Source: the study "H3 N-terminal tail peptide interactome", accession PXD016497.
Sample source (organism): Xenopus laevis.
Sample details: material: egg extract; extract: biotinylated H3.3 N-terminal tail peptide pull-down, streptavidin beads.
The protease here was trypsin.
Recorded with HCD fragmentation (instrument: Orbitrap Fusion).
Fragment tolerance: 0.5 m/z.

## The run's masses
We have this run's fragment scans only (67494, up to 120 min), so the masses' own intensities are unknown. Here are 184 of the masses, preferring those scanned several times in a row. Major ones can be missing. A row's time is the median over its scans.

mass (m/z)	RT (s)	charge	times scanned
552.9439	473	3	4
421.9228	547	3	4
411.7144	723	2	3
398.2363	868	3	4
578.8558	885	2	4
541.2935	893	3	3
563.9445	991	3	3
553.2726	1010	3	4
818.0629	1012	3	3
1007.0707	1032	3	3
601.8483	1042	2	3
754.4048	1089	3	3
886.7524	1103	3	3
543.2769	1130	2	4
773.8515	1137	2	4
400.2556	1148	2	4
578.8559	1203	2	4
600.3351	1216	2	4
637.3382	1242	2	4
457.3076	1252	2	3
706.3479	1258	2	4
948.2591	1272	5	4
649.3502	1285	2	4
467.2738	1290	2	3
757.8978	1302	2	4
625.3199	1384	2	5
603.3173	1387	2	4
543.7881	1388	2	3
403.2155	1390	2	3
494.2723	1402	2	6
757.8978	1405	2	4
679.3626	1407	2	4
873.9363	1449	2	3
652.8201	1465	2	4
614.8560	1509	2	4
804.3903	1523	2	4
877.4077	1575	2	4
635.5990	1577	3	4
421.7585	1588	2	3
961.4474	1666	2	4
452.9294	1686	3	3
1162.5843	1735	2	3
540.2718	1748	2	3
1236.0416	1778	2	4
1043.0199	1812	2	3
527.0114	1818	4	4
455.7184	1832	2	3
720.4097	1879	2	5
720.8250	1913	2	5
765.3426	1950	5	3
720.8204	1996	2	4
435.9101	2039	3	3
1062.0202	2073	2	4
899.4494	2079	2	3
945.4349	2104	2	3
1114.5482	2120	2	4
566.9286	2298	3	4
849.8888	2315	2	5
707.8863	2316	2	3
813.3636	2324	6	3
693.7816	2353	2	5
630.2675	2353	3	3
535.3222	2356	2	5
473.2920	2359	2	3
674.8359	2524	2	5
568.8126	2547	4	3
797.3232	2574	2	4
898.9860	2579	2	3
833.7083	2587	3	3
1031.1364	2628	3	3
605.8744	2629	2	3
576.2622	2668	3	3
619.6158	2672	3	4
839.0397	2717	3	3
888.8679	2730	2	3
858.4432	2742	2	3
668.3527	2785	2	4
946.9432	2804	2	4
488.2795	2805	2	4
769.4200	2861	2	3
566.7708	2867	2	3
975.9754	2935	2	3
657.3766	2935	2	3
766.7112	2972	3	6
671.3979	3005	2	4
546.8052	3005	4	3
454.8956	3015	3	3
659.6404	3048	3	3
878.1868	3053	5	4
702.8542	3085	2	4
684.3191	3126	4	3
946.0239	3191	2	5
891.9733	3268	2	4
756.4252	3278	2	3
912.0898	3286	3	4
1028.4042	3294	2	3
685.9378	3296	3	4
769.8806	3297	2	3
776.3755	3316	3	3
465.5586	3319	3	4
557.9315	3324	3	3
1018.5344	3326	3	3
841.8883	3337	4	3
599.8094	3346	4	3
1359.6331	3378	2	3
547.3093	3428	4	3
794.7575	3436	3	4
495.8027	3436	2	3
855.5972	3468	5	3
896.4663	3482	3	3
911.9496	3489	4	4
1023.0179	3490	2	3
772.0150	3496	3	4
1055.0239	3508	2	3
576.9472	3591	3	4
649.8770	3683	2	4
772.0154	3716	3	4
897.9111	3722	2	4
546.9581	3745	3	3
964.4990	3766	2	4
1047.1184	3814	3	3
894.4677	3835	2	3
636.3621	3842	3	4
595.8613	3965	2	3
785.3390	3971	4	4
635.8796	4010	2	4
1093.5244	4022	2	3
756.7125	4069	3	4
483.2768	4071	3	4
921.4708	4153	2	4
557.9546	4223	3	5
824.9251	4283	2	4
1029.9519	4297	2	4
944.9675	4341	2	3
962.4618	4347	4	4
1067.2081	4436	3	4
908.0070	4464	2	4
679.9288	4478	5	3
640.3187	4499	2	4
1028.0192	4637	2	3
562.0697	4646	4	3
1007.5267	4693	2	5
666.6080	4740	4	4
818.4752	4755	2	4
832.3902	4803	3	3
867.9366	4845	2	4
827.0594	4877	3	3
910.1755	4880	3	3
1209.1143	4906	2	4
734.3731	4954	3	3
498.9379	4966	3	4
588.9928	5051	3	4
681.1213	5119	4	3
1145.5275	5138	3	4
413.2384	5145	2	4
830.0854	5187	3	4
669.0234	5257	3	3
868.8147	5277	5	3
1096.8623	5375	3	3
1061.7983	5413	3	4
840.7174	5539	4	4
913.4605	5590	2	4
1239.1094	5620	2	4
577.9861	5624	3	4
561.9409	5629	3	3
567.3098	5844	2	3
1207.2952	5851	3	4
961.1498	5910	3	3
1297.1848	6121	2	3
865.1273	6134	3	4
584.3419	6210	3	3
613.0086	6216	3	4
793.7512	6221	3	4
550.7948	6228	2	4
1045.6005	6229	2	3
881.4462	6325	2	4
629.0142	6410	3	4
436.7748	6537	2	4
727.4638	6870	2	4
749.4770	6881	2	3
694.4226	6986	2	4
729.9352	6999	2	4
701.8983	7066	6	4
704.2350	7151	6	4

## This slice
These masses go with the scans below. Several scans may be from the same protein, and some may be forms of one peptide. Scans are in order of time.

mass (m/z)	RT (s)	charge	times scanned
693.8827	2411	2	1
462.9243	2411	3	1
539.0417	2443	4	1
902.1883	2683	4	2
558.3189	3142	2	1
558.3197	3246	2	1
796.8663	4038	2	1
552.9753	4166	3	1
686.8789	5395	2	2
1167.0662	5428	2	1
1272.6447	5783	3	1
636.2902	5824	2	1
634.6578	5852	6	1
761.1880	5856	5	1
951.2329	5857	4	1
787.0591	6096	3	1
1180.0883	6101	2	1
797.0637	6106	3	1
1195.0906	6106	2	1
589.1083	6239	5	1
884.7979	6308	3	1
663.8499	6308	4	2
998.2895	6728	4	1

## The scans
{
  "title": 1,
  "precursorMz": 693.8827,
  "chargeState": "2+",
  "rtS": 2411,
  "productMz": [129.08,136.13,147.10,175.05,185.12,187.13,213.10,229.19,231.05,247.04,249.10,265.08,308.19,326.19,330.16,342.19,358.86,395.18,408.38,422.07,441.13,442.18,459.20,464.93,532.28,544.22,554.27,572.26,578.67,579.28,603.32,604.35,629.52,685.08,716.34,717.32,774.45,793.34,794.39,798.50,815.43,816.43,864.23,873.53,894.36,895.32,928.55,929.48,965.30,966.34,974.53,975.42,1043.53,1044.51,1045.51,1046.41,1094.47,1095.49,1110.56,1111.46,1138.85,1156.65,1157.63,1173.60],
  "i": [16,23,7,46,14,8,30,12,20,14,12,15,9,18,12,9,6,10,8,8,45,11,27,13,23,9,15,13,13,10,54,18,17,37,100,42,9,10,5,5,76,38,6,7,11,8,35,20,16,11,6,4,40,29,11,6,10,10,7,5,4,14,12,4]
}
Possible sequences:
#1 ETLDIVLANKDR (low, 50%)
#2 ETLDLVLANKDR (low, 50%)
Source protein: Ribonucleoside-diphosphate reductase (rrm1.S, A0A8J1MGU0)
Assigned peaks for the first candidate: y1 = 175.05, b2-H2O = 213.10, b2 = 231.05, b3-H2O = 326.19, y6++ = 358.86, y7++ = 408.38, b4-H2O = 441.13, b4-H2O iso1 = 442.18, b4 = 459.20, y8++ = 464.93, y4 = 532.28, a5 = 544.22, b5-H2O = 554.27, b5 = 572.26, y10++ = 579.28, y5 = 603.32, y5 iso1 = 604.35, y11++ = 629.52, precursor-H2O++ = 685.08, y6 = 716.34, y6 iso1 = 717.32, y7-NH3 = 798.50, y7 = 815.43, y7 iso1 = 816.43, y8 = 928.55, y8 iso1 = 929.48, y9 = 1043.53, y9 iso1 = 1044.51, y10 = 1156.65, y10 iso1 = 1157.63

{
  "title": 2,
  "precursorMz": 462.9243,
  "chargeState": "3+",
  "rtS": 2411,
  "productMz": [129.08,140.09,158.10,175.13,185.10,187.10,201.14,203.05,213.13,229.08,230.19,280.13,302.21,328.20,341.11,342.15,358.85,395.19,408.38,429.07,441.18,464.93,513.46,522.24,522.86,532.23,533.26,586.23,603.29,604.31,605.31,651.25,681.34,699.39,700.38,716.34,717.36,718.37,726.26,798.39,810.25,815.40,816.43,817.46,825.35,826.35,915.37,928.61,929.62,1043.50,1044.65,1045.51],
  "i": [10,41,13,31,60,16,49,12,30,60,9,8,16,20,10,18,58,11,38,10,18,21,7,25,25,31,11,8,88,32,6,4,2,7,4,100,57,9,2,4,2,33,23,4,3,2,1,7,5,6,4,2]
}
Possible sequences:
#1 ETLDIVLANKDR (low, 50%)
#2 ETLDLVLANKDR (low, 50%)
Source protein: Ribonucleoside-diphosphate reductase (rrm1.S, A0A8J1MGU0)
Assigned peaks for the first candidate: y1-NH3 = 158.10, y1 = 175.13, a2 = 203.05, b2-H2O = 213.13, y5++ = 302.21, y6++ = 358.85, y7++ = 408.38, b4-H2O = 441.18, y8++ = 464.93, y9-H2O++ = 513.46, y9++ = 522.24, y4 = 532.23, y4 iso1 = 533.26, y5-NH3 = 586.23, y5 = 603.29, y5 iso1 = 604.31, y6-NH3 = 699.39, y6-NH3 iso1 = 700.38, y6 = 716.34, y6 iso1 = 717.36, y7-NH3 = 798.39, y7 = 815.40, y8 = 928.61, y8 iso1 = 929.62, y9 = 1043.50, y9 iso1 = 1044.65

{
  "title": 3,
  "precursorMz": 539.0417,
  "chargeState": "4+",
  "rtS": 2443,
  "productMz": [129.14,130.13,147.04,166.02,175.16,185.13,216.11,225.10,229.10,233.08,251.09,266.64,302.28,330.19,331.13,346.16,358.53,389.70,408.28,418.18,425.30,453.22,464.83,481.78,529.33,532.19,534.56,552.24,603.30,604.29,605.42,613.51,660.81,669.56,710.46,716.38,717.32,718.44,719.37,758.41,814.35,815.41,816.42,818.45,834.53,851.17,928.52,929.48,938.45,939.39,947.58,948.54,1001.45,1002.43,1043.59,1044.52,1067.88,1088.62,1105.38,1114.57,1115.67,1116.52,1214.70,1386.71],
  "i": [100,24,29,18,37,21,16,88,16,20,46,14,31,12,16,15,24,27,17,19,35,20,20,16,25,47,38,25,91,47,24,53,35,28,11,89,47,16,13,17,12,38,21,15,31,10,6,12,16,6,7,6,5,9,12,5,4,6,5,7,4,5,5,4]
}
Possible sequences:
#1 HSPMVSKETLDIVLANKDR (low, 50%)
#2 HSPMVSKETLDLVLANKDR (low, 50%)
Source protein: Ribonucleoside-diphosphate reductase (rrm1.S, A0A8J1MGU0)
Assigned peaks for the first candidate: y1 = 175.16, b2 = 225.10, y4++ = 266.64, y5++ = 302.28, y7++ = 408.28, y3 = 418.18, b4 = 453.22, y8++ = 464.83, y4 = 532.19, precursor-H2O++++ = 534.56, b5 = 552.24, y5 = 603.30, y5 iso1 = 604.29, b11++ = 613.51, b12-H2O++ or b18+++ = 660.81, b13-H2O++ = 710.46, y6 = 716.38, y6 iso1 = 717.32, y13++ = 758.41, y7 = 815.41, y7 iso1 = 816.42, y15++ = 851.17, y8 = 928.52, y9 = 1043.59, y9 iso1 = 1044.52, y12 = 1386.71

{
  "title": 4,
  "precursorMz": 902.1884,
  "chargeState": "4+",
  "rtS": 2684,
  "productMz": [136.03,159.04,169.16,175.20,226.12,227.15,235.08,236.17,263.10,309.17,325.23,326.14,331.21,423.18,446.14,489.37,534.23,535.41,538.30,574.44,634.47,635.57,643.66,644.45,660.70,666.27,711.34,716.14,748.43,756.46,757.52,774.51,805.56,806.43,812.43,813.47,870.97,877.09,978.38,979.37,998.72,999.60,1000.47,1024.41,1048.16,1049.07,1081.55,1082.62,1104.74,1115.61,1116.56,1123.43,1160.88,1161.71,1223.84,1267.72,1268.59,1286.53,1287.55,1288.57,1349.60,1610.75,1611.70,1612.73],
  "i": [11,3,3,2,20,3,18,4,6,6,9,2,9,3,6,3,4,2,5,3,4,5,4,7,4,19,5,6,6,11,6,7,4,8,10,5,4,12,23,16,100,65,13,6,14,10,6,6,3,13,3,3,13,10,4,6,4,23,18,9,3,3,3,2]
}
Possible sequences:
#1 YVGGSDRDQPPNPQVPASQCNQWVGITHKDVGR (high, 99%)
Source protein: LOC733268 protein (LOC733268, Q4V7H4)
Assigned peaks: Y immonium = 136.03, W immonium = 159.04, y1 = 175.20, a2 = 235.08, b2 = 263.10, y3 = 331.21, b10++ = 538.30, y5 = 574.44, y11++ = 634.47, y18+++ = 666.27, y6 = 711.34, b14++ = 756.46, y7 = 812.43, y7 iso1 = 813.47, y24+++ = 877.09, b9 = 978.38, b9 iso1 = 979.37, y18++ = 998.72, y10 = 1081.55, y31+++ = 1115.61, y21++ or b22-H2O++ = 1160.88, y11 = 1267.72, b12 = 1286.53, b12 iso1 = 1287.55, b15 = 1610.75, b15 iso1 = 1611.70

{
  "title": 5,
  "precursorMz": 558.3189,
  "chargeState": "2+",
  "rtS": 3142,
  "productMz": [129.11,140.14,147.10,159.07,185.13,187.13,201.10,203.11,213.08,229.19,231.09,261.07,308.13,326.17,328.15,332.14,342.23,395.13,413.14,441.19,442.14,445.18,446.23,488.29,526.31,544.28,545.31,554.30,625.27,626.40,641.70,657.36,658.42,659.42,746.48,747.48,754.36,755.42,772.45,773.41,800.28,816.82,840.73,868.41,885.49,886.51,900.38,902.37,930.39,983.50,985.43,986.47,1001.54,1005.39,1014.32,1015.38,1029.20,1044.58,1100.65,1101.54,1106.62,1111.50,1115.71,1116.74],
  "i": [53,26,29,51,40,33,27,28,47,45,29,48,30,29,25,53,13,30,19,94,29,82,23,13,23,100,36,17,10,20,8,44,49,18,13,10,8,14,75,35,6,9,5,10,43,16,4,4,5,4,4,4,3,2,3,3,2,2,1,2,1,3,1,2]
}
Possible sequences:
#1 ETLDIVLANK (low, 50%)
#2 ETLDLVLANK (low, 50%)
Source protein: Ribonucleoside-diphosphate reductase (rrm1.S, A0A8J1MGU0)
Assigned peaks for the first candidate: y1-H2O = 129.11, y1 = 147.10, a2 = 203.11, b2-H2O = 213.08, b2 = 231.09, y2 = 261.07, b3-H2O = 326.17, y3 = 332.14, b4-H2O = 441.19, b4-H2O iso1 = 442.14, y4 = 445.18, y4 iso1 = 446.23, y5-H2O = 526.31, y5 = 544.28, y5 iso1 = 545.31, b5-H2O = 554.30, y6 = 657.36, y7-H2O = 754.36, y7-NH3 = 755.42, y7 = 772.45, y7 iso1 = 773.41, y8-NH3 = 868.41, y8 = 885.49, y8 iso1 = 886.51

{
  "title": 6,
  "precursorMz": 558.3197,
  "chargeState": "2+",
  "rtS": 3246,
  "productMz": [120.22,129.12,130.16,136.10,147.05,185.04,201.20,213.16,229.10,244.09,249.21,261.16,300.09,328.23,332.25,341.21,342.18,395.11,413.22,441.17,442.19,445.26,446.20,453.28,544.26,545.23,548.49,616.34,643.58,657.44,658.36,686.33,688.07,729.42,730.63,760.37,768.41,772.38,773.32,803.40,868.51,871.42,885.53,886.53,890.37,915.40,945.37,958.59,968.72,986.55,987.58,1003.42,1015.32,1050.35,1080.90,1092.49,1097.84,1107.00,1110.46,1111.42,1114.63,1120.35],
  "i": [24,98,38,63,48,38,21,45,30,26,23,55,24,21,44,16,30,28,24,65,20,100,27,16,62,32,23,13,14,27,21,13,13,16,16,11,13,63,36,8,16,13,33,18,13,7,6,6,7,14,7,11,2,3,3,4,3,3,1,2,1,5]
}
Possible sequences:
#1 ETLDIVLANK (low, 50%)
#2 ETLDLVLANK (low, 50%)
Source protein: Ribonucleoside-diphosphate reductase (rrm1.S, A0A8J1MGU0)
Assigned peaks for the first candidate: y1-H2O = 129.12, y1 = 147.05, b2-H2O = 213.16, y2-NH3 = 244.09, y2 = 261.16, y3 = 332.25, b4-H2O = 441.17, b4-H2O iso1 = 442.19, y4 = 445.26, y4 iso1 = 446.20, y5 = 544.26, y6 = 657.44, y7 = 772.38, y7 iso1 = 773.32, y8-NH3 = 868.51, y8 = 885.53, y8 iso1 = 886.53, y9 = 986.55, y9 iso1 = 987.58

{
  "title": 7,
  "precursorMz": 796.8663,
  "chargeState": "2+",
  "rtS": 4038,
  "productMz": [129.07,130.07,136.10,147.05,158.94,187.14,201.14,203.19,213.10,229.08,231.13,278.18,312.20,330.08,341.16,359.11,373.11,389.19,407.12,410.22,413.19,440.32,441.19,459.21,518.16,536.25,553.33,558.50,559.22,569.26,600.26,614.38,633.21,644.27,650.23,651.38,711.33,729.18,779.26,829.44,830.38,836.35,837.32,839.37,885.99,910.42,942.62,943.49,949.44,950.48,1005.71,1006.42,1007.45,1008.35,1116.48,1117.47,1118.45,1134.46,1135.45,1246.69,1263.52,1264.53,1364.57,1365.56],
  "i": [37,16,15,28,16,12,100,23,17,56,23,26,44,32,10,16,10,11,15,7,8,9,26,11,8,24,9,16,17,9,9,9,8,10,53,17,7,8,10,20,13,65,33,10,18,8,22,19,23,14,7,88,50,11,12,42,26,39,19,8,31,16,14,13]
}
Possible sequences:
#1 DLTEQGLWNEEMK (high, 99%)
Source protein: a variant or close relative of Ribonucleoside-diphosphate reductase (rrm1.S, A0A8J1MGU0)
Assigned peaks: y1-H2O = 129.07, y1 = 147.05, W immonium = 158.94, a2 = 201.14, b2 = 229.08, y2 = 278.18, b3-H2O = 312.20, b3 = 330.08, y3-H2O = 389.19, y3 = 407.12, b4-H2O = 441.19, b4 = 459.21, y4-H2O = 518.16, y4 = 536.25, a5 = 559.22, b5-H2O = 569.26, y5-NH3 = 633.21, b6 = 644.27, y5 = 650.23, y5 iso1 = 651.38, y6 = 836.35, y6 iso1 = 837.32, y7 = 949.44, y7 iso1 = 950.48, y8 = 1006.42, y8 iso1 = 1007.45, y9-H2O = 1116.48, y9-NH3 = 1117.47, y9-NH3 iso1 = 1118.45, y9 = 1134.46, y9 iso1 = 1135.45, y10-NH3 = 1246.69, y10 = 1263.52, y10 iso1 = 1264.53, y11 = 1364.57, y11 iso1 = 1365.56

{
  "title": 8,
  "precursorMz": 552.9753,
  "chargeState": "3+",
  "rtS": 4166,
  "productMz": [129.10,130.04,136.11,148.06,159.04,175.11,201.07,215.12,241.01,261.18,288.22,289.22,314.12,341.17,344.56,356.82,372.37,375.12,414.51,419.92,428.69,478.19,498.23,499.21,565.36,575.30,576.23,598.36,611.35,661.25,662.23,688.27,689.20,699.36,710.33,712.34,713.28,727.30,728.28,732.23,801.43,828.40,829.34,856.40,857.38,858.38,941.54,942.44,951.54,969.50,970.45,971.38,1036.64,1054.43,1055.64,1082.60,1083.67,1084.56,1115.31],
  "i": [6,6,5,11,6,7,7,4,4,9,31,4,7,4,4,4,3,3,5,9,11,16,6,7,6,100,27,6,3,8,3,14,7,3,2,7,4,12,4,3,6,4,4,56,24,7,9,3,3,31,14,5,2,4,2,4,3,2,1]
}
Possible sequences:
#1 QRLTVEEILPCLSR (high, 99%)
Source protein: LOC733268 protein (LOC733268, Q4V7H4)
Assigned peaks: y1 = 175.11, y5++ = 288.22, y3 = 375.12, b7-H2O++ = 419.92, b7++ = 428.69, y4 = 478.19, b4 = 499.21, y5 = 575.30, y5 iso1 = 576.23, b5 = 598.36, y6 = 688.27, y6 iso1 = 689.20, a6 = 699.36, b6-NH3 = 710.33, b6 = 727.30, b6 iso1 = 728.28, y7 = 801.43, b7 = 856.40, b7 iso1 = 857.38, a8 = 941.54, b8 = 969.50, b8 iso1 = 970.45, b9 = 1082.60, b9 iso1 = 1083.67

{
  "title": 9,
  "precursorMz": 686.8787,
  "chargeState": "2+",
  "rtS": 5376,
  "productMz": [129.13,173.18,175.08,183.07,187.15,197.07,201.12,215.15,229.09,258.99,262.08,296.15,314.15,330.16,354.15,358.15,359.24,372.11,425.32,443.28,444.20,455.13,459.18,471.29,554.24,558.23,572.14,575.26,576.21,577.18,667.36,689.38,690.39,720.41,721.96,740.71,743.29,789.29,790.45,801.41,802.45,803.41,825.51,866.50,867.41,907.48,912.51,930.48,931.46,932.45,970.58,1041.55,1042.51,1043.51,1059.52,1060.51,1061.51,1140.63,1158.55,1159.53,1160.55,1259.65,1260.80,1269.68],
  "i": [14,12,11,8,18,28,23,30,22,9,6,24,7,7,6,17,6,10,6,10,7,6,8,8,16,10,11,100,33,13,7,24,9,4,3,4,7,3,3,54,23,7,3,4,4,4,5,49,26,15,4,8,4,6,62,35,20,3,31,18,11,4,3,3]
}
Compared with scan 8, the neutral mass is about 284.16 Da lighter. Shared peaks include that scan's y1, y5 and y7. Shifted by that mass: that scan's b4 to 215.15 (b2 here), b5 to 314.15 (b3 here), b6 to 443.28 (b4 here), b7 to 572.14 (b5 here).
Possible sequences:
#1 LTVEEILPCLSR (high, 99%)
Source protein: LOC733268 protein (LOC733268, Q4V7H4)
Assigned peaks: y1 = 175.08, a2 = 187.15, b2-H2O = 197.07, b2 = 215.15, y2 = 262.08, b3-H2O = 296.15, b3 = 314.15, y3-NH3 = 358.15, y3-NH3 iso1 = 359.24, b4-H2O = 425.32, b4 = 443.28, b5-H2O = 554.24, y5-NH3 = 558.23, b5 = 572.14, y5 = 575.26, y5 iso1 = 576.21, b6-H2O = 667.36, y7 = 801.41, y7 iso1 = 802.45, y8-H2O = 912.51, y8 = 930.48, y8 iso1 = 931.46, a9 = 970.58, y9-H2O = 1041.55, y9 = 1059.52, y9 iso1 = 1060.51, y10-H2O = 1140.63, y10 = 1158.55, y10 iso1 = 1159.53, y11 = 1259.65, y11 iso1 = 1260.80

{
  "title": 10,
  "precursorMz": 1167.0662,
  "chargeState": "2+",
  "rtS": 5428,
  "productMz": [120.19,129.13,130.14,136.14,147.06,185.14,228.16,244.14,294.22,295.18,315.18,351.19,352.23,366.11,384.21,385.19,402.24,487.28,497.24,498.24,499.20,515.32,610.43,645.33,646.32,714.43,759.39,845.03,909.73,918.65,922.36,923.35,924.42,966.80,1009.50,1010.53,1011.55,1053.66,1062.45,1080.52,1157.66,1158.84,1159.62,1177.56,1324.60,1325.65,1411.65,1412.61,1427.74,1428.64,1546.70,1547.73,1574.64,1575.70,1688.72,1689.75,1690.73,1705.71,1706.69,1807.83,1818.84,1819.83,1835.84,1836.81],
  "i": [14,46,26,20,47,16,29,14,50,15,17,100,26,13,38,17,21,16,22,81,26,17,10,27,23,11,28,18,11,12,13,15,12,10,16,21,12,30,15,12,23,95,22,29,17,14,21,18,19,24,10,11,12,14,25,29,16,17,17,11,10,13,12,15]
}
Possible sequences:
#1 LNSSIIYDRDFSYNFFGFK (high, 99%)
Source protein: Ribonucleoside-diphosphate reductase (rrm1.S, A0A8J1MGU0)
Assigned peaks: F immonium = 120.19, y1-H2O = 129.13, Y immonium = 136.14, y1 = 147.06, b2 = 228.16, y2 = 294.22, b3 = 315.18, y3 = 351.19, y3 iso1 = 352.23, b4-H2O = 384.21, b4 = 402.24, a5 = 487.28, b5-H2O = 497.24, y4 = 498.24, y4 iso1 = 499.20, b5 = 515.32, b6-H2O = 610.43, y5 = 645.33, y11++ = 714.43, y6 = 759.39, b15++ = 918.65, y7 = 922.36, y8 = 1009.50, y17++ = 1053.66, b9 = 1062.45, b10 = 1177.56, b11 = 1324.60, b11 iso1 = 1325.65, b12 = 1411.65, b12 iso1 = 1412.61, y11 = 1427.74, a13 = 1546.70, b13 = 1574.64, b13 iso1 = 1575.70, b14 or y13-NH3 = 1688.72, y13 = 1705.71, y13 iso1 = 1706.69, a15 = 1807.83, y14 = 1818.84, y14 iso1 = 1819.83, b15 = 1835.84, b15 iso1 = 1836.81

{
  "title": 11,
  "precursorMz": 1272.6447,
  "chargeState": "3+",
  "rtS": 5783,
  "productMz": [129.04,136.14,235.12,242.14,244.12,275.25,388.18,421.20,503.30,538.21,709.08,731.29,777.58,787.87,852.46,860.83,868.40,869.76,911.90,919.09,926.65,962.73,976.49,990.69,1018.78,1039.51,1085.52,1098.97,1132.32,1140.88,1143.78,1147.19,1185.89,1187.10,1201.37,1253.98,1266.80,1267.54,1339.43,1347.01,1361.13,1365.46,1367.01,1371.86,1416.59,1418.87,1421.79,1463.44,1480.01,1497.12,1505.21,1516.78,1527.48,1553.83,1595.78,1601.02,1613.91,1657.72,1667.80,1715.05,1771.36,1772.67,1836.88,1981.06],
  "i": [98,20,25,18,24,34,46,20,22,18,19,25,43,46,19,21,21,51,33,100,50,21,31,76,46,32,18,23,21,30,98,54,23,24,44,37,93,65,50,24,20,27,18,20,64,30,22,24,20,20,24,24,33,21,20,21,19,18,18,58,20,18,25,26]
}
Possible sequences:
#1 YVDQGGNKRPGAFAIYLEPWHYDVFEFLDLKK (fairly high, 90%)
Source protein: Ribonucleoside-diphosphate reductase (rrm1.S, A0A8J1MGU0)
Assigned peaks: y1-H2O = 129.04, Y immonium = 136.14, a2 = 235.12, y2 = 275.25, y3 = 388.18, y4 = 503.30, y11++ = 709.08, b14++ = 731.29, y12++ = 777.58, b15++ = 787.87, b16-H2O++ or b16-NH3++ = 860.83, b16++ = 869.76, y14++ = 919.09, b18++ = 990.69, b26+++ or b9 = 1018.78, y8 = 1039.51, y27+++ = 1085.52, b20++ = 1132.32, b29+++ = 1143.78, y29+++ = 1147.19, y10 = 1253.98, precursor-H2O+++ = 1266.80, b23++ = 1339.43, y11 = 1416.59, b26++ = 1527.48, y12 = 1553.83, b27++ = 1601.02, b28++ = 1657.72, b29++ = 1715.05, b30++ = 1771.36, y14 = 1836.88

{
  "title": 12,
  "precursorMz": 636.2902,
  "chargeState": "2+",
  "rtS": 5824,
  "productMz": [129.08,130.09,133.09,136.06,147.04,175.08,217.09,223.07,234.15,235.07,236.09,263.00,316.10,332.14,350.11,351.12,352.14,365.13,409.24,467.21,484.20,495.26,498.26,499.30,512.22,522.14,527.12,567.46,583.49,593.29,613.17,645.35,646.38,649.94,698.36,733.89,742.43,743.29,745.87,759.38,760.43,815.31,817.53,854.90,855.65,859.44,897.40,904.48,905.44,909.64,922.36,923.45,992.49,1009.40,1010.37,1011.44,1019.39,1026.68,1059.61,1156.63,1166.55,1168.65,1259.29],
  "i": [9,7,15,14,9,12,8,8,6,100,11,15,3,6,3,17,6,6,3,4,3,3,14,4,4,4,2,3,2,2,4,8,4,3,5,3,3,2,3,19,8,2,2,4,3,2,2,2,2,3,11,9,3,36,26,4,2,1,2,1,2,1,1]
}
Compared with scan 10, this peptide measures about 1061.55 Da lighter. Recurring here: scan 10's y1, y3, y4, y5, y6, y7 and y8. Shifted by that mass: scan 10's b11 to 263.00 (b2 here), b12 to 350.11 (b3 here).
Possible sequences:
#1 DFSYNFFGFK (high, 99%)
Source protein: Ribonucleoside-diphosphate reductase (rrm1.S, A0A8J1MGU0)
Assigned peaks: y1-H2O = 129.08, Y immonium = 136.06, y1 = 147.04, a2 = 235.07, b2 = 263.00, b3-H2O = 332.14, b3 = 350.11, y3 = 351.12, b4-H2O = 495.26, y4 = 498.26, y4 iso1 = 499.30, y5 = 645.35, y5 iso1 = 646.38, y6 = 759.38, y6 iso1 = 760.43, y7 = 922.36, y8 = 1009.40, y8 iso1 = 1010.37

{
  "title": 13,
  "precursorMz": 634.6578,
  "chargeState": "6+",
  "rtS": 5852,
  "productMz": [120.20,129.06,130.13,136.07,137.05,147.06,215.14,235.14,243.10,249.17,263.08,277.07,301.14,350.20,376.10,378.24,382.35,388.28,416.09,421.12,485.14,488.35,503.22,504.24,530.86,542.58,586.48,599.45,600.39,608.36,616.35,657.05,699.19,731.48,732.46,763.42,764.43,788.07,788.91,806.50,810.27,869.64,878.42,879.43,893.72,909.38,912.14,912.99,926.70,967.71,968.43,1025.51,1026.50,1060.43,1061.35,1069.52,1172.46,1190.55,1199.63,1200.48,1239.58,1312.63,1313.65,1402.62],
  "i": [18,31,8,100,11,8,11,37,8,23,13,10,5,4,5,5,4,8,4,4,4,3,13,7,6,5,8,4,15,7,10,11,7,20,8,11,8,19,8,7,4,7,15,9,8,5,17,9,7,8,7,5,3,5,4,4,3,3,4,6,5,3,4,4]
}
Possible sequences:
#1 YVDQGGNKRPGAFAIYLEPWHYDVFDFLDLKK at M+1 (high, 99%)
Source protein: a variant or close relative of Ribonucleoside-diphosphate reductase (rrm1.S, A0A8J1MGU0)
Assigned peaks: F immonium = 120.20, y1-H2O = 129.06, Y immonium = 136.07, y1 = 147.06, a2 = 235.14, b2 = 263.08, a3 = 350.20, b3 = 378.24, y6++ = 382.35, y3 = 388.28, y4 = 503.22, y5 = 616.35, b14++ = 731.48, y6 = 763.42, b15++ = 788.07, b16++ = 869.64, y7 = 878.42, y7 iso1 = 879.43, y14++ = 912.14, y8 = 1025.51, y8 iso1 = 1026.50, b11 = 1172.46, b21++ = 1200.48, y10 = 1239.58, y11 = 1402.62

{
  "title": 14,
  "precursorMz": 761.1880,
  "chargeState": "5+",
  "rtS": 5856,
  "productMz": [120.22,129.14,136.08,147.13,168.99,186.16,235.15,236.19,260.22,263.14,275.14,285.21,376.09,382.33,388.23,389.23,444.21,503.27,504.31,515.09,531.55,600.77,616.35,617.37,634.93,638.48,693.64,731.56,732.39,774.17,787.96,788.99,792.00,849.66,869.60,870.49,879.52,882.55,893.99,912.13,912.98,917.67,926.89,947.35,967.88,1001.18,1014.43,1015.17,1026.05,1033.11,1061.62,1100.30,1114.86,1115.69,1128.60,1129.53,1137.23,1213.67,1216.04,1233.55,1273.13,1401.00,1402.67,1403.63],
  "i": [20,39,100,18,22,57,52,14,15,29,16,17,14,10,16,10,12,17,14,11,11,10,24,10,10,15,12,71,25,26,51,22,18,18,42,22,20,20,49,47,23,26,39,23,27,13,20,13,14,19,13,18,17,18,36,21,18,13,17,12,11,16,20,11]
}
Possible sequences:
#1 YVDQGGNKRPGAFAIYLEPWHYDVFDFLDLKK (high, 99%)
Source protein: a variant or close relative of Ribonucleoside-diphosphate reductase (rrm1.S, A0A8J1MGU0)
Assigned peaks: F immonium = 120.22, y1-H2O = 129.14, Y immonium = 136.08, y1 = 147.13, a2 = 235.15, b2 = 263.14, y2 = 275.14, y6++ = 382.33, y3 = 388.23, y4 = 503.27, y5 = 616.35, y5 iso1 = 617.37, b14++ = 731.56, b15++ = 787.96, b16++ = 869.60, y14++ = 912.13, b24+++ = 926.89, y16++ = 1033.11, y17++ = 1114.86, b10 = 1115.69, b22-H2O++ = 1273.13, y11 = 1402.67, y11 iso1 = 1403.63

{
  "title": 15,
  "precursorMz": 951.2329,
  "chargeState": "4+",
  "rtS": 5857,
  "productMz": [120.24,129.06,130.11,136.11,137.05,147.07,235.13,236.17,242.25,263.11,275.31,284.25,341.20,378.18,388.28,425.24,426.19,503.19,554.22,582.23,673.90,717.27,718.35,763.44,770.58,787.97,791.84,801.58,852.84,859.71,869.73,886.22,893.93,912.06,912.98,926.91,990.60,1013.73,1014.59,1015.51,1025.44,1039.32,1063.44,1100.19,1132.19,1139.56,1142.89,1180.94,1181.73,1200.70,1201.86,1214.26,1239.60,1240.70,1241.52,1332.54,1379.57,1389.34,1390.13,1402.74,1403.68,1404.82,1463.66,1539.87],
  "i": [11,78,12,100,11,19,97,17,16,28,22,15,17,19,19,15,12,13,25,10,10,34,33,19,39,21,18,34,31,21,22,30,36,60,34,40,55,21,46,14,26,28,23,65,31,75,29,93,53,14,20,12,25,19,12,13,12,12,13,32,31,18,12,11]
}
The same neutral mass as scan 14, in a different charge state and at about the same time. Shared peaks include scan 14's b15++, b16++, y1, y2, y3, y4, y11 and y14++.
Possible sequences:
#1 YVDQGGNKRPGAFAIYLEPWHYDVFDFLDLKK (high, 99%)
Source protein: a variant or close relative of Ribonucleoside-diphosphate reductase (rrm1.S, A0A8J1MGU0)
Assigned peaks: F immonium = 120.24, y1-H2O = 129.06, Y immonium = 136.11, y1 = 147.07, a2 = 235.13, b2 = 263.11, y2 = 275.31, b3 = 378.18, y3 = 388.28, y4 = 503.19, b7-NH3 = 717.27, y6 = 763.44, y12++ = 770.58, b15++ = 787.97, b16++ = 869.73, y14++ = 912.06, b18++ = 990.60, y8 = 1025.44, b19++ = 1039.32, b20++ = 1132.19, y30+++ = 1180.94, b21++ = 1200.70, y10 = 1239.60, y10 iso1 = 1240.70, b24++ = 1389.34, y11 = 1402.74, y11 iso1 = 1403.68, y12 = 1539.87

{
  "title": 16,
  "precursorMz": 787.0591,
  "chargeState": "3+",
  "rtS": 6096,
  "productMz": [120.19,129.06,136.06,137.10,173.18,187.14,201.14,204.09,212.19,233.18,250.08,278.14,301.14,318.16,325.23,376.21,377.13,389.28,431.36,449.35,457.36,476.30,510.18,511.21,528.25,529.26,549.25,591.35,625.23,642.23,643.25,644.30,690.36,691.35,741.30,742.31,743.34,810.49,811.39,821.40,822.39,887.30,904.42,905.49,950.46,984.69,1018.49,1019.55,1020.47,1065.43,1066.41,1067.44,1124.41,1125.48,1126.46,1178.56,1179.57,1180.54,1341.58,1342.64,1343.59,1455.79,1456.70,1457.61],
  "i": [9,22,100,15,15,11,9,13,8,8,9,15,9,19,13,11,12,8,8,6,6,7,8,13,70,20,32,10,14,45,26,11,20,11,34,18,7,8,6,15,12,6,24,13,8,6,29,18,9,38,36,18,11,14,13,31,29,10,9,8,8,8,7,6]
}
Possible sequences:
#1 KIFSDVMEDLYNYVNPLNGK (high, 99%)
Source protein: Ribonucleoside-diphosphate reductase (rrm1.S, A0A8J1MGU0)
Assigned peaks: y1-H2O = 129.06, Y immonium = 136.06, y2-NH3 = 187.14, y2 = 204.09, y3-NH3 = 301.14, y3 = 318.16, b3 = 389.28, y4 = 431.36, b4 = 476.30, y5-H2O or y9++ = 510.18, y5-NH3 = 511.21, y5 = 528.25, y5 iso1 = 529.26, b5 or y10++ = 591.35, y6-NH3 = 625.23, y6 = 642.23, b6 = 690.36, b6 iso1 = 691.35, y7 = 741.30, y7 iso1 = 742.31, b7 = 821.40, y8 = 904.42, y8 iso1 = 905.49, b8 = 950.46, y9 = 1018.49, y9 iso1 = 1019.55, b9 = 1065.43, b10 = 1178.56, b11 = 1341.58, b11 iso1 = 1342.64, b12 = 1455.79, b12 iso1 = 1456.70

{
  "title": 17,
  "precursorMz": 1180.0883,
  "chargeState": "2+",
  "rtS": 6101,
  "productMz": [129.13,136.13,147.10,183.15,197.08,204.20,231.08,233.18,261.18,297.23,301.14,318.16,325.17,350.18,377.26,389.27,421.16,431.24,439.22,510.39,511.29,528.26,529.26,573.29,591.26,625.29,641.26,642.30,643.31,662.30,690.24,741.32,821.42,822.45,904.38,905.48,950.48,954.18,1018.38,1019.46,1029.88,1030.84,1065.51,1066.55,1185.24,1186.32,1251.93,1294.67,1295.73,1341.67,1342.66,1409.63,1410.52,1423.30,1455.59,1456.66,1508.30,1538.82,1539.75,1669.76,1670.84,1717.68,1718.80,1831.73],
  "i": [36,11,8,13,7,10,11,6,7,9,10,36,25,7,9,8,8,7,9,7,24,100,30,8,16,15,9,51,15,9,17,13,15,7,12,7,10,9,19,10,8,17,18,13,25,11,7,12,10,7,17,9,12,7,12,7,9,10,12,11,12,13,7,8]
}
Same neutral mass as scan 16, at another charge and at about the same time. The peaks in common include that scan's y2, y3, y4, y5, y6, y7, y8 and y9.
Possible sequences:
#1 KIFSDVMEDLYNYVNPLNGK (high, 99%)
Source protein: Ribonucleoside-diphosphate reductase (rrm1.S, A0A8J1MGU0)
Assigned peaks: y1-H2O = 129.13, Y immonium = 136.13, y1 = 147.10, y2 = 204.20, y3-NH3 = 301.14, y3 = 318.16, b3 = 389.27, y4 = 431.24, y5-H2O = 510.39, y5-NH3 = 511.29, y5 = 528.26, y5 iso1 = 529.26, b5-H2O = 573.29, b5 = 591.26, y6-NH3 = 625.29, y6 = 642.30, y6 iso1 = 643.31, a6 = 662.30, b6 = 690.24, y7 = 741.32, b7 = 821.42, b7 iso1 = 822.45, y8 = 904.38, y8 iso1 = 905.48, b8 = 950.48, y9 = 1018.38, y9 iso1 = 1019.46, b9 = 1065.51, b9 iso1 = 1066.55, y11 = 1294.67, y11 iso1 = 1295.73, b11 = 1341.67, y12 = 1409.63, b12 = 1455.59, b12 iso1 = 1456.66, y13 = 1538.82, y14 = 1669.76, y14 iso1 = 1670.84, b14 = 1717.68, b14 iso1 = 1718.80, b15 = 1831.73

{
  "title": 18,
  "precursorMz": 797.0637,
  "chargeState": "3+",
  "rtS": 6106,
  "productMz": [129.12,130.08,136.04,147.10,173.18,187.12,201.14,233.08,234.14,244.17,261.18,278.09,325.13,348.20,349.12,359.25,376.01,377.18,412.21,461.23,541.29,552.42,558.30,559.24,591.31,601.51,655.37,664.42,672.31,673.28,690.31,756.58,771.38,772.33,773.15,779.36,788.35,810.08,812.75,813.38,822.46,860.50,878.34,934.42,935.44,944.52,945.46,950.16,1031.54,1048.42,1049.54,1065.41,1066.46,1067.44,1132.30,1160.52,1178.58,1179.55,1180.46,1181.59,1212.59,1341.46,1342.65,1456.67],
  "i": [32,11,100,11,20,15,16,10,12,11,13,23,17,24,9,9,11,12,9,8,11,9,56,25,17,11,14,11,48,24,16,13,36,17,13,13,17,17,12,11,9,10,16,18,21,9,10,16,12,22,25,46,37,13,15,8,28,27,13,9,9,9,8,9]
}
Possible sequences:
#1 KIFSDVMEDLYNYVNPLNSK (high, 99%)
Source protein: a variant or close relative of Ribonucleoside-diphosphate reductase (rrm1.S, A0A8J1MGU0)
Assigned peaks: y1-H2O = 129.12, Y immonium = 136.04, y1 = 147.10, y2 = 234.14, y3 = 348.20, y4 = 461.23, y5-NH3 = 541.29, y5 = 558.30, y5 iso1 = 559.24, b5 = 591.31, y6 = 672.31, b6 = 690.31, y7 = 771.38, y7 iso1 = 772.33, b13++ = 810.08, y8 = 934.42, y9 or b9-NH3 = 1048.42, b9 = 1065.41, b9 iso1 = 1066.46, b10-H2O = 1160.52, b10 = 1178.58, b11 = 1341.46, b11 iso1 = 1342.65

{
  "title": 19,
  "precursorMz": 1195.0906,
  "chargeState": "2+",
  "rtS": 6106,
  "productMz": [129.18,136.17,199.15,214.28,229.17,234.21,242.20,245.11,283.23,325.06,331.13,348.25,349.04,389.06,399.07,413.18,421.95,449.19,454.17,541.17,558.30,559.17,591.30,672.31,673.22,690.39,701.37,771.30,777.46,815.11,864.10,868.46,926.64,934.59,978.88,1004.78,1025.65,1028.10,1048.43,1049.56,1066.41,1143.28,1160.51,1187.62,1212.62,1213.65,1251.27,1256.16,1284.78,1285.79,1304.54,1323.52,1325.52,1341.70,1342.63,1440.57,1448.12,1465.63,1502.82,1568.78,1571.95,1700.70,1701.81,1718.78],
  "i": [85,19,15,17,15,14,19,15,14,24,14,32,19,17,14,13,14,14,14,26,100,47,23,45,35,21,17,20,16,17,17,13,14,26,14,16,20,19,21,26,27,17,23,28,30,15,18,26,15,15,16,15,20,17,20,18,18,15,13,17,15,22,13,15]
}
The same neutral mass as scan 18, at another charge and at about the same time. Recurring here: that scan's b6, b11, y2, y3, y5, y6, y7 and y8.
Possible sequences:
#1 KIFSDVMEDLYNYVNPLNSK (high, 99%)
Source protein: a variant or close relative of Ribonucleoside-diphosphate reductase (rrm1.S, A0A8J1MGU0)
Assigned peaks: y1-H2O = 129.18, Y immonium = 136.17, a2 = 214.28, y2 = 234.21, b2 = 242.20, y3-NH3 = 331.13, y3 = 348.25, b3 = 389.06, y5 = 558.30, y5 iso1 = 559.17, b5 = 591.30, y6 = 672.31, b6 = 690.39, y7 = 771.30, y8 = 934.59, y9 or b9-NH3 = 1048.43, b10-H2O = 1160.51, b11-H2O = 1323.52, b11 = 1341.70, y13 = 1568.78, b14-NH3 = 1700.70, b14-NH3 iso1 = 1701.81

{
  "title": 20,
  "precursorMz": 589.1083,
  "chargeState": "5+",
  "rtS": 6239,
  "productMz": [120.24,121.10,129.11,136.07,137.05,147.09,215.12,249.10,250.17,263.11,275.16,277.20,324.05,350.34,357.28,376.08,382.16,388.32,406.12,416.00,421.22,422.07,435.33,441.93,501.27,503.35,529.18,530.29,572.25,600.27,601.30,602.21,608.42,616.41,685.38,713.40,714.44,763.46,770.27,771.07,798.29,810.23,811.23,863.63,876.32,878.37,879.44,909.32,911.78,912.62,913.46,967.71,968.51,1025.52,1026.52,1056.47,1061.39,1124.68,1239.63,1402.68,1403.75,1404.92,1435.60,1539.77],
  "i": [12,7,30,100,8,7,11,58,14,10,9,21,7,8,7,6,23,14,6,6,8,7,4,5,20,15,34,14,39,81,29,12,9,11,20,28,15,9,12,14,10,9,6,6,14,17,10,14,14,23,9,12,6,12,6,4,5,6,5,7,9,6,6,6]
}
Possible sequences:
#1 RPGAFAIYLEPWHYDVFDFLDLKK at M+1 (high, 99%)
Source protein: a variant or close relative of Ribonucleoside-diphosphate reductase (rrm1.S, A0A8J1MGU0)
Assigned peaks: F immonium = 120.24, a1 = 129.11, Y immonium = 136.07, y1 = 147.09, y2 = 275.16, b7++ = 357.28, b4 = 382.16, y3 = 388.32, a5 = 501.27, y4 = 503.35, b5 = 529.18, b5 iso1 = 530.29, a6 = 572.25, b6 = 600.27, b6 iso1 = 601.30, b11++ or y14+++ = 608.42, y5 = 616.41, a7 = 685.38, b7 = 713.40, b7 iso1 = 714.44, y6 = 763.46, y12++ or b13++ = 770.27, y13++ = 863.63, b8 = 876.32, y7 = 878.37, y7 iso1 = 879.44, b15++ = 909.32, y14++ = 911.78, y15-H2O++ = 967.71, y8 = 1025.52, y8 iso1 = 1026.52, y9 = 1124.68, y10 = 1239.63, y11 = 1402.68, y12 = 1539.77

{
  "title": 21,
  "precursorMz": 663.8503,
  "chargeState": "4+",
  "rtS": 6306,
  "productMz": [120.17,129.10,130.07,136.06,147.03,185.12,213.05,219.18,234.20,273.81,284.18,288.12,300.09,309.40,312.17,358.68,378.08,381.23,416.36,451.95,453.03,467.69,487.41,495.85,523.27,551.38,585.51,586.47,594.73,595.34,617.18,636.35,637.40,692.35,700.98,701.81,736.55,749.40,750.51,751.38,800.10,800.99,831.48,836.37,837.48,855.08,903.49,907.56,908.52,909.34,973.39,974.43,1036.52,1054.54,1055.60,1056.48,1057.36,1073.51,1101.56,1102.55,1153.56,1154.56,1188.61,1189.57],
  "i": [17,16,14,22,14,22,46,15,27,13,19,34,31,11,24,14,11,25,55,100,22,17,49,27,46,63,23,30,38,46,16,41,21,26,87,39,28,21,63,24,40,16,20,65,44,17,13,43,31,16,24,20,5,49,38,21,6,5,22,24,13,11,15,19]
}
Possible sequences:
#1 HGIHTAVDAAQSPDVVFASILAAFSK (high, 99%)
Source protein: Adenylate kinase 2, mitochondrial (ak2, Q8AVD3)
Assigned peaks: F immonium = 120.17, y1-H2O = 129.10, y1 = 147.03, y2 = 234.20, b5++ = 273.81, b6++ = 309.40, b7++ = 358.68, y3 = 381.23, b8++ = 416.36, b9++ or y4 = 451.95, b14+++ = 467.69, b10++ = 487.41, y5 = 523.27, b11++ = 551.38, b12++ = 594.73, b6 = 617.18, y6 = 636.35, y6 iso1 = 637.40, b14++ = 700.98, y7 = 749.40, b15++ = 750.51, b16++ = 800.10, b8 = 831.48, y8 = 836.37, y8 iso1 = 837.48, y9 = 907.56, y9 iso1 = 908.52, b10 = 973.39, y10-H2O = 1036.52, y10 = 1054.54, y10 iso1 = 1055.60, a11 = 1073.51, b11 = 1101.56, y11 = 1153.56, y11 iso1 = 1154.56, b12 = 1188.61

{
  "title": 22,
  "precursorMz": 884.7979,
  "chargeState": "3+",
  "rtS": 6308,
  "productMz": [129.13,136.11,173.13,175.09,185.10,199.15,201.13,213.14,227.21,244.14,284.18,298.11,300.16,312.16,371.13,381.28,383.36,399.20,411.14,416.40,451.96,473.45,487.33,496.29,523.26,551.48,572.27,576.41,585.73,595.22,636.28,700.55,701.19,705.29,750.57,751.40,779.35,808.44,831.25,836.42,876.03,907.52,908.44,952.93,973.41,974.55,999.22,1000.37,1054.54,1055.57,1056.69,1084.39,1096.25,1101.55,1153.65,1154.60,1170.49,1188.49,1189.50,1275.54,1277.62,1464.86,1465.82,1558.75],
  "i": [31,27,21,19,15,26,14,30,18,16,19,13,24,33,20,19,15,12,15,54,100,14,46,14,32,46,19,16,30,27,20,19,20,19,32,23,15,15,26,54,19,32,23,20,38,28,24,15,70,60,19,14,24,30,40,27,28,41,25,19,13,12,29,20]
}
The same neutral mass as scan 21, in a different charge state and at about the same time. The peaks in common include scan 21's b15++, y3, y5, y6, y8, y9, y10 and y11.
Possible sequences:
#1 HGIHTAVDAAQSPDVVFASILAAFSK (high, 99%)
Source protein: Adenylate kinase 2, mitochondrial (ak2, Q8AVD3)
Assigned peaks: y1-H2O = 129.13, y3 = 381.28, b8++ = 416.40, b9++ = 451.96, b10++ = 487.33, y5 = 523.26, b11++ = 551.48, b12++ = 595.22, y6 = 636.28, b14++ = 701.19, b15++ = 750.57, y8 = 836.42, y17++ = 876.03, y9 = 907.52, y9 iso1 = 908.44, b19++ = 952.93, b10 = 973.41, b10 iso1 = 974.55, y10 = 1054.54, b11-NH3 = 1084.39, b11 or b22++ = 1101.55, y11 = 1153.65, y11 iso1 = 1154.60, b12-H2O = 1170.49, b12 = 1188.49, b12 iso1 = 1189.50, y14 = 1464.86

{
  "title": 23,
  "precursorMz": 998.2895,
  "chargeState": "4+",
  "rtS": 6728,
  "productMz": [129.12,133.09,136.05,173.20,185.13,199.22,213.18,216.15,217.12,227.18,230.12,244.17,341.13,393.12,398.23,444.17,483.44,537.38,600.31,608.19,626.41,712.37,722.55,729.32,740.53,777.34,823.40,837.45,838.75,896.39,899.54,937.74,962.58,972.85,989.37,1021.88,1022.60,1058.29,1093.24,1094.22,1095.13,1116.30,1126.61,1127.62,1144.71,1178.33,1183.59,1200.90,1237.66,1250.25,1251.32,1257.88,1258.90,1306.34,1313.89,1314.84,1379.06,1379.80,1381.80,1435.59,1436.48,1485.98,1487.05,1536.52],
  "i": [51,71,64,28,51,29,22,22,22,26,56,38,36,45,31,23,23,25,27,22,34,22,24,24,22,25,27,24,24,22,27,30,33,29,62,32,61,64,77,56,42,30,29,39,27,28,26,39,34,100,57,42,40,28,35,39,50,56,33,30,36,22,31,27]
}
Possible sequences:
#1 VIQGLYSGVTTIELDTLAAETAATLTTKHPDYAILAAR at M+2 (fairly high, 90%)
Source protein: Ribonucleoside-diphosphate reductase (rrm1.S, A0A8J1MGU0)
Assigned peaks: Y immonium = 136.05, a2 = 185.13, b2 = 213.18, b3 = 341.13, b4 = 398.23, y21+++ or y13++ = 729.32, y7 = 777.34, b9-H2O = 899.54, y9 = 989.37, y19++ = 1021.88, y21++ = 1093.24, y10 = 1126.61, y24++ = 1257.88, y26++ = 1379.06, y27++ = 1435.59, y28++ = 1485.98, y29++ = 1536.52

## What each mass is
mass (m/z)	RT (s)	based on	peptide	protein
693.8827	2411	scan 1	ETLDIVLANKDR (I or L uncertain)	rrm1.S
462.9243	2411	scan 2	ETLDIVLANKDR (I or L uncertain)	rrm1.S
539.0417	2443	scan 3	HSPMVSKETLDIVLANKDR (I or L uncertain)	rrm1.S
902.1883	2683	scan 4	YVGGSDRDQPPNPQVPASQCNQWVGITHKDVGR	LOC733268 protein (Q4V7H4)
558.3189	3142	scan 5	ETLDIVLANK (I or L uncertain)	rrm1.S
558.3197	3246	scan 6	ETLDIVLANK (I or L uncertain)	rrm1.S
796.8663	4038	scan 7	DLTEQGLWNEEMK	a variant or close relative of rrm1.S
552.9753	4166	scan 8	QRLTVEEILPCLSR	LOC733268 protein (Q4V7H4)
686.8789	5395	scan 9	LTVEEILPCLSR	LOC733268 protein (Q4V7H4)
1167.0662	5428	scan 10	LNSSIIYDRDFSYNFFGFK	rrm1.S
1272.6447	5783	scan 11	YVDQGGNKRPGAFAIYLEPWHYDVFEFLDLKK	rrm1.S
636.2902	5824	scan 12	DFSYNFFGFK	rrm1.S
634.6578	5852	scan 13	YVDQGGNKRPGAFAIYLEPWHYDVFDFLDLKK at M+1	a variant or close relative of rrm1.S
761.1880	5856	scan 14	YVDQGGNKRPGAFAIYLEPWHYDVFDFLDLKK	a variant or close relative of rrm1.S
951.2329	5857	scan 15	YVDQGGNKRPGAFAIYLEPWHYDVFDFLDLKK	a variant or close relative of rrm1.S
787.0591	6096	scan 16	KIFSDVMEDLYNYVNPLNGK	rrm1.S
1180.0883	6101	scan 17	KIFSDVMEDLYNYVNPLNGK	rrm1.S
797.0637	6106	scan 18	KIFSDVMEDLYNYVNPLNSK	a variant or close relative of rrm1.S
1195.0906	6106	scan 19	KIFSDVMEDLYNYVNPLNSK	a variant or close relative of rrm1.S
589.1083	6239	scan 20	RPGAFAIYLEPWHYDVFDFLDLKK at M+1	a variant or close relative of rrm1.S
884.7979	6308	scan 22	HGIHTAVDAAQSPDVVFASILAAFSK	ak2
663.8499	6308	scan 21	HGIHTAVDAAQSPDVVFASILAAFSK	ak2
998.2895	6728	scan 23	VIQGLYSGVTTIELDTLAAETAATLTTKHPDYAILAAR at M+2	rrm1.S

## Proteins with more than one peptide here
- Scans 1, 2, 3, 5, 6, 7, 10, 11, 12, 13, 14, 15, 16, 17, 18, 19, 20 and 23: 12 peptides of Ribonucleoside-diphosphate reductase (rrm1.S, A0A8J1MGU0) or of its close relatives.
- Scans 4, 8 and 9: 3 peptides of LOC733268 protein (LOC733268, Q4V7H4). These scans cover residues 84-97 and 198-230 of its 276 residues.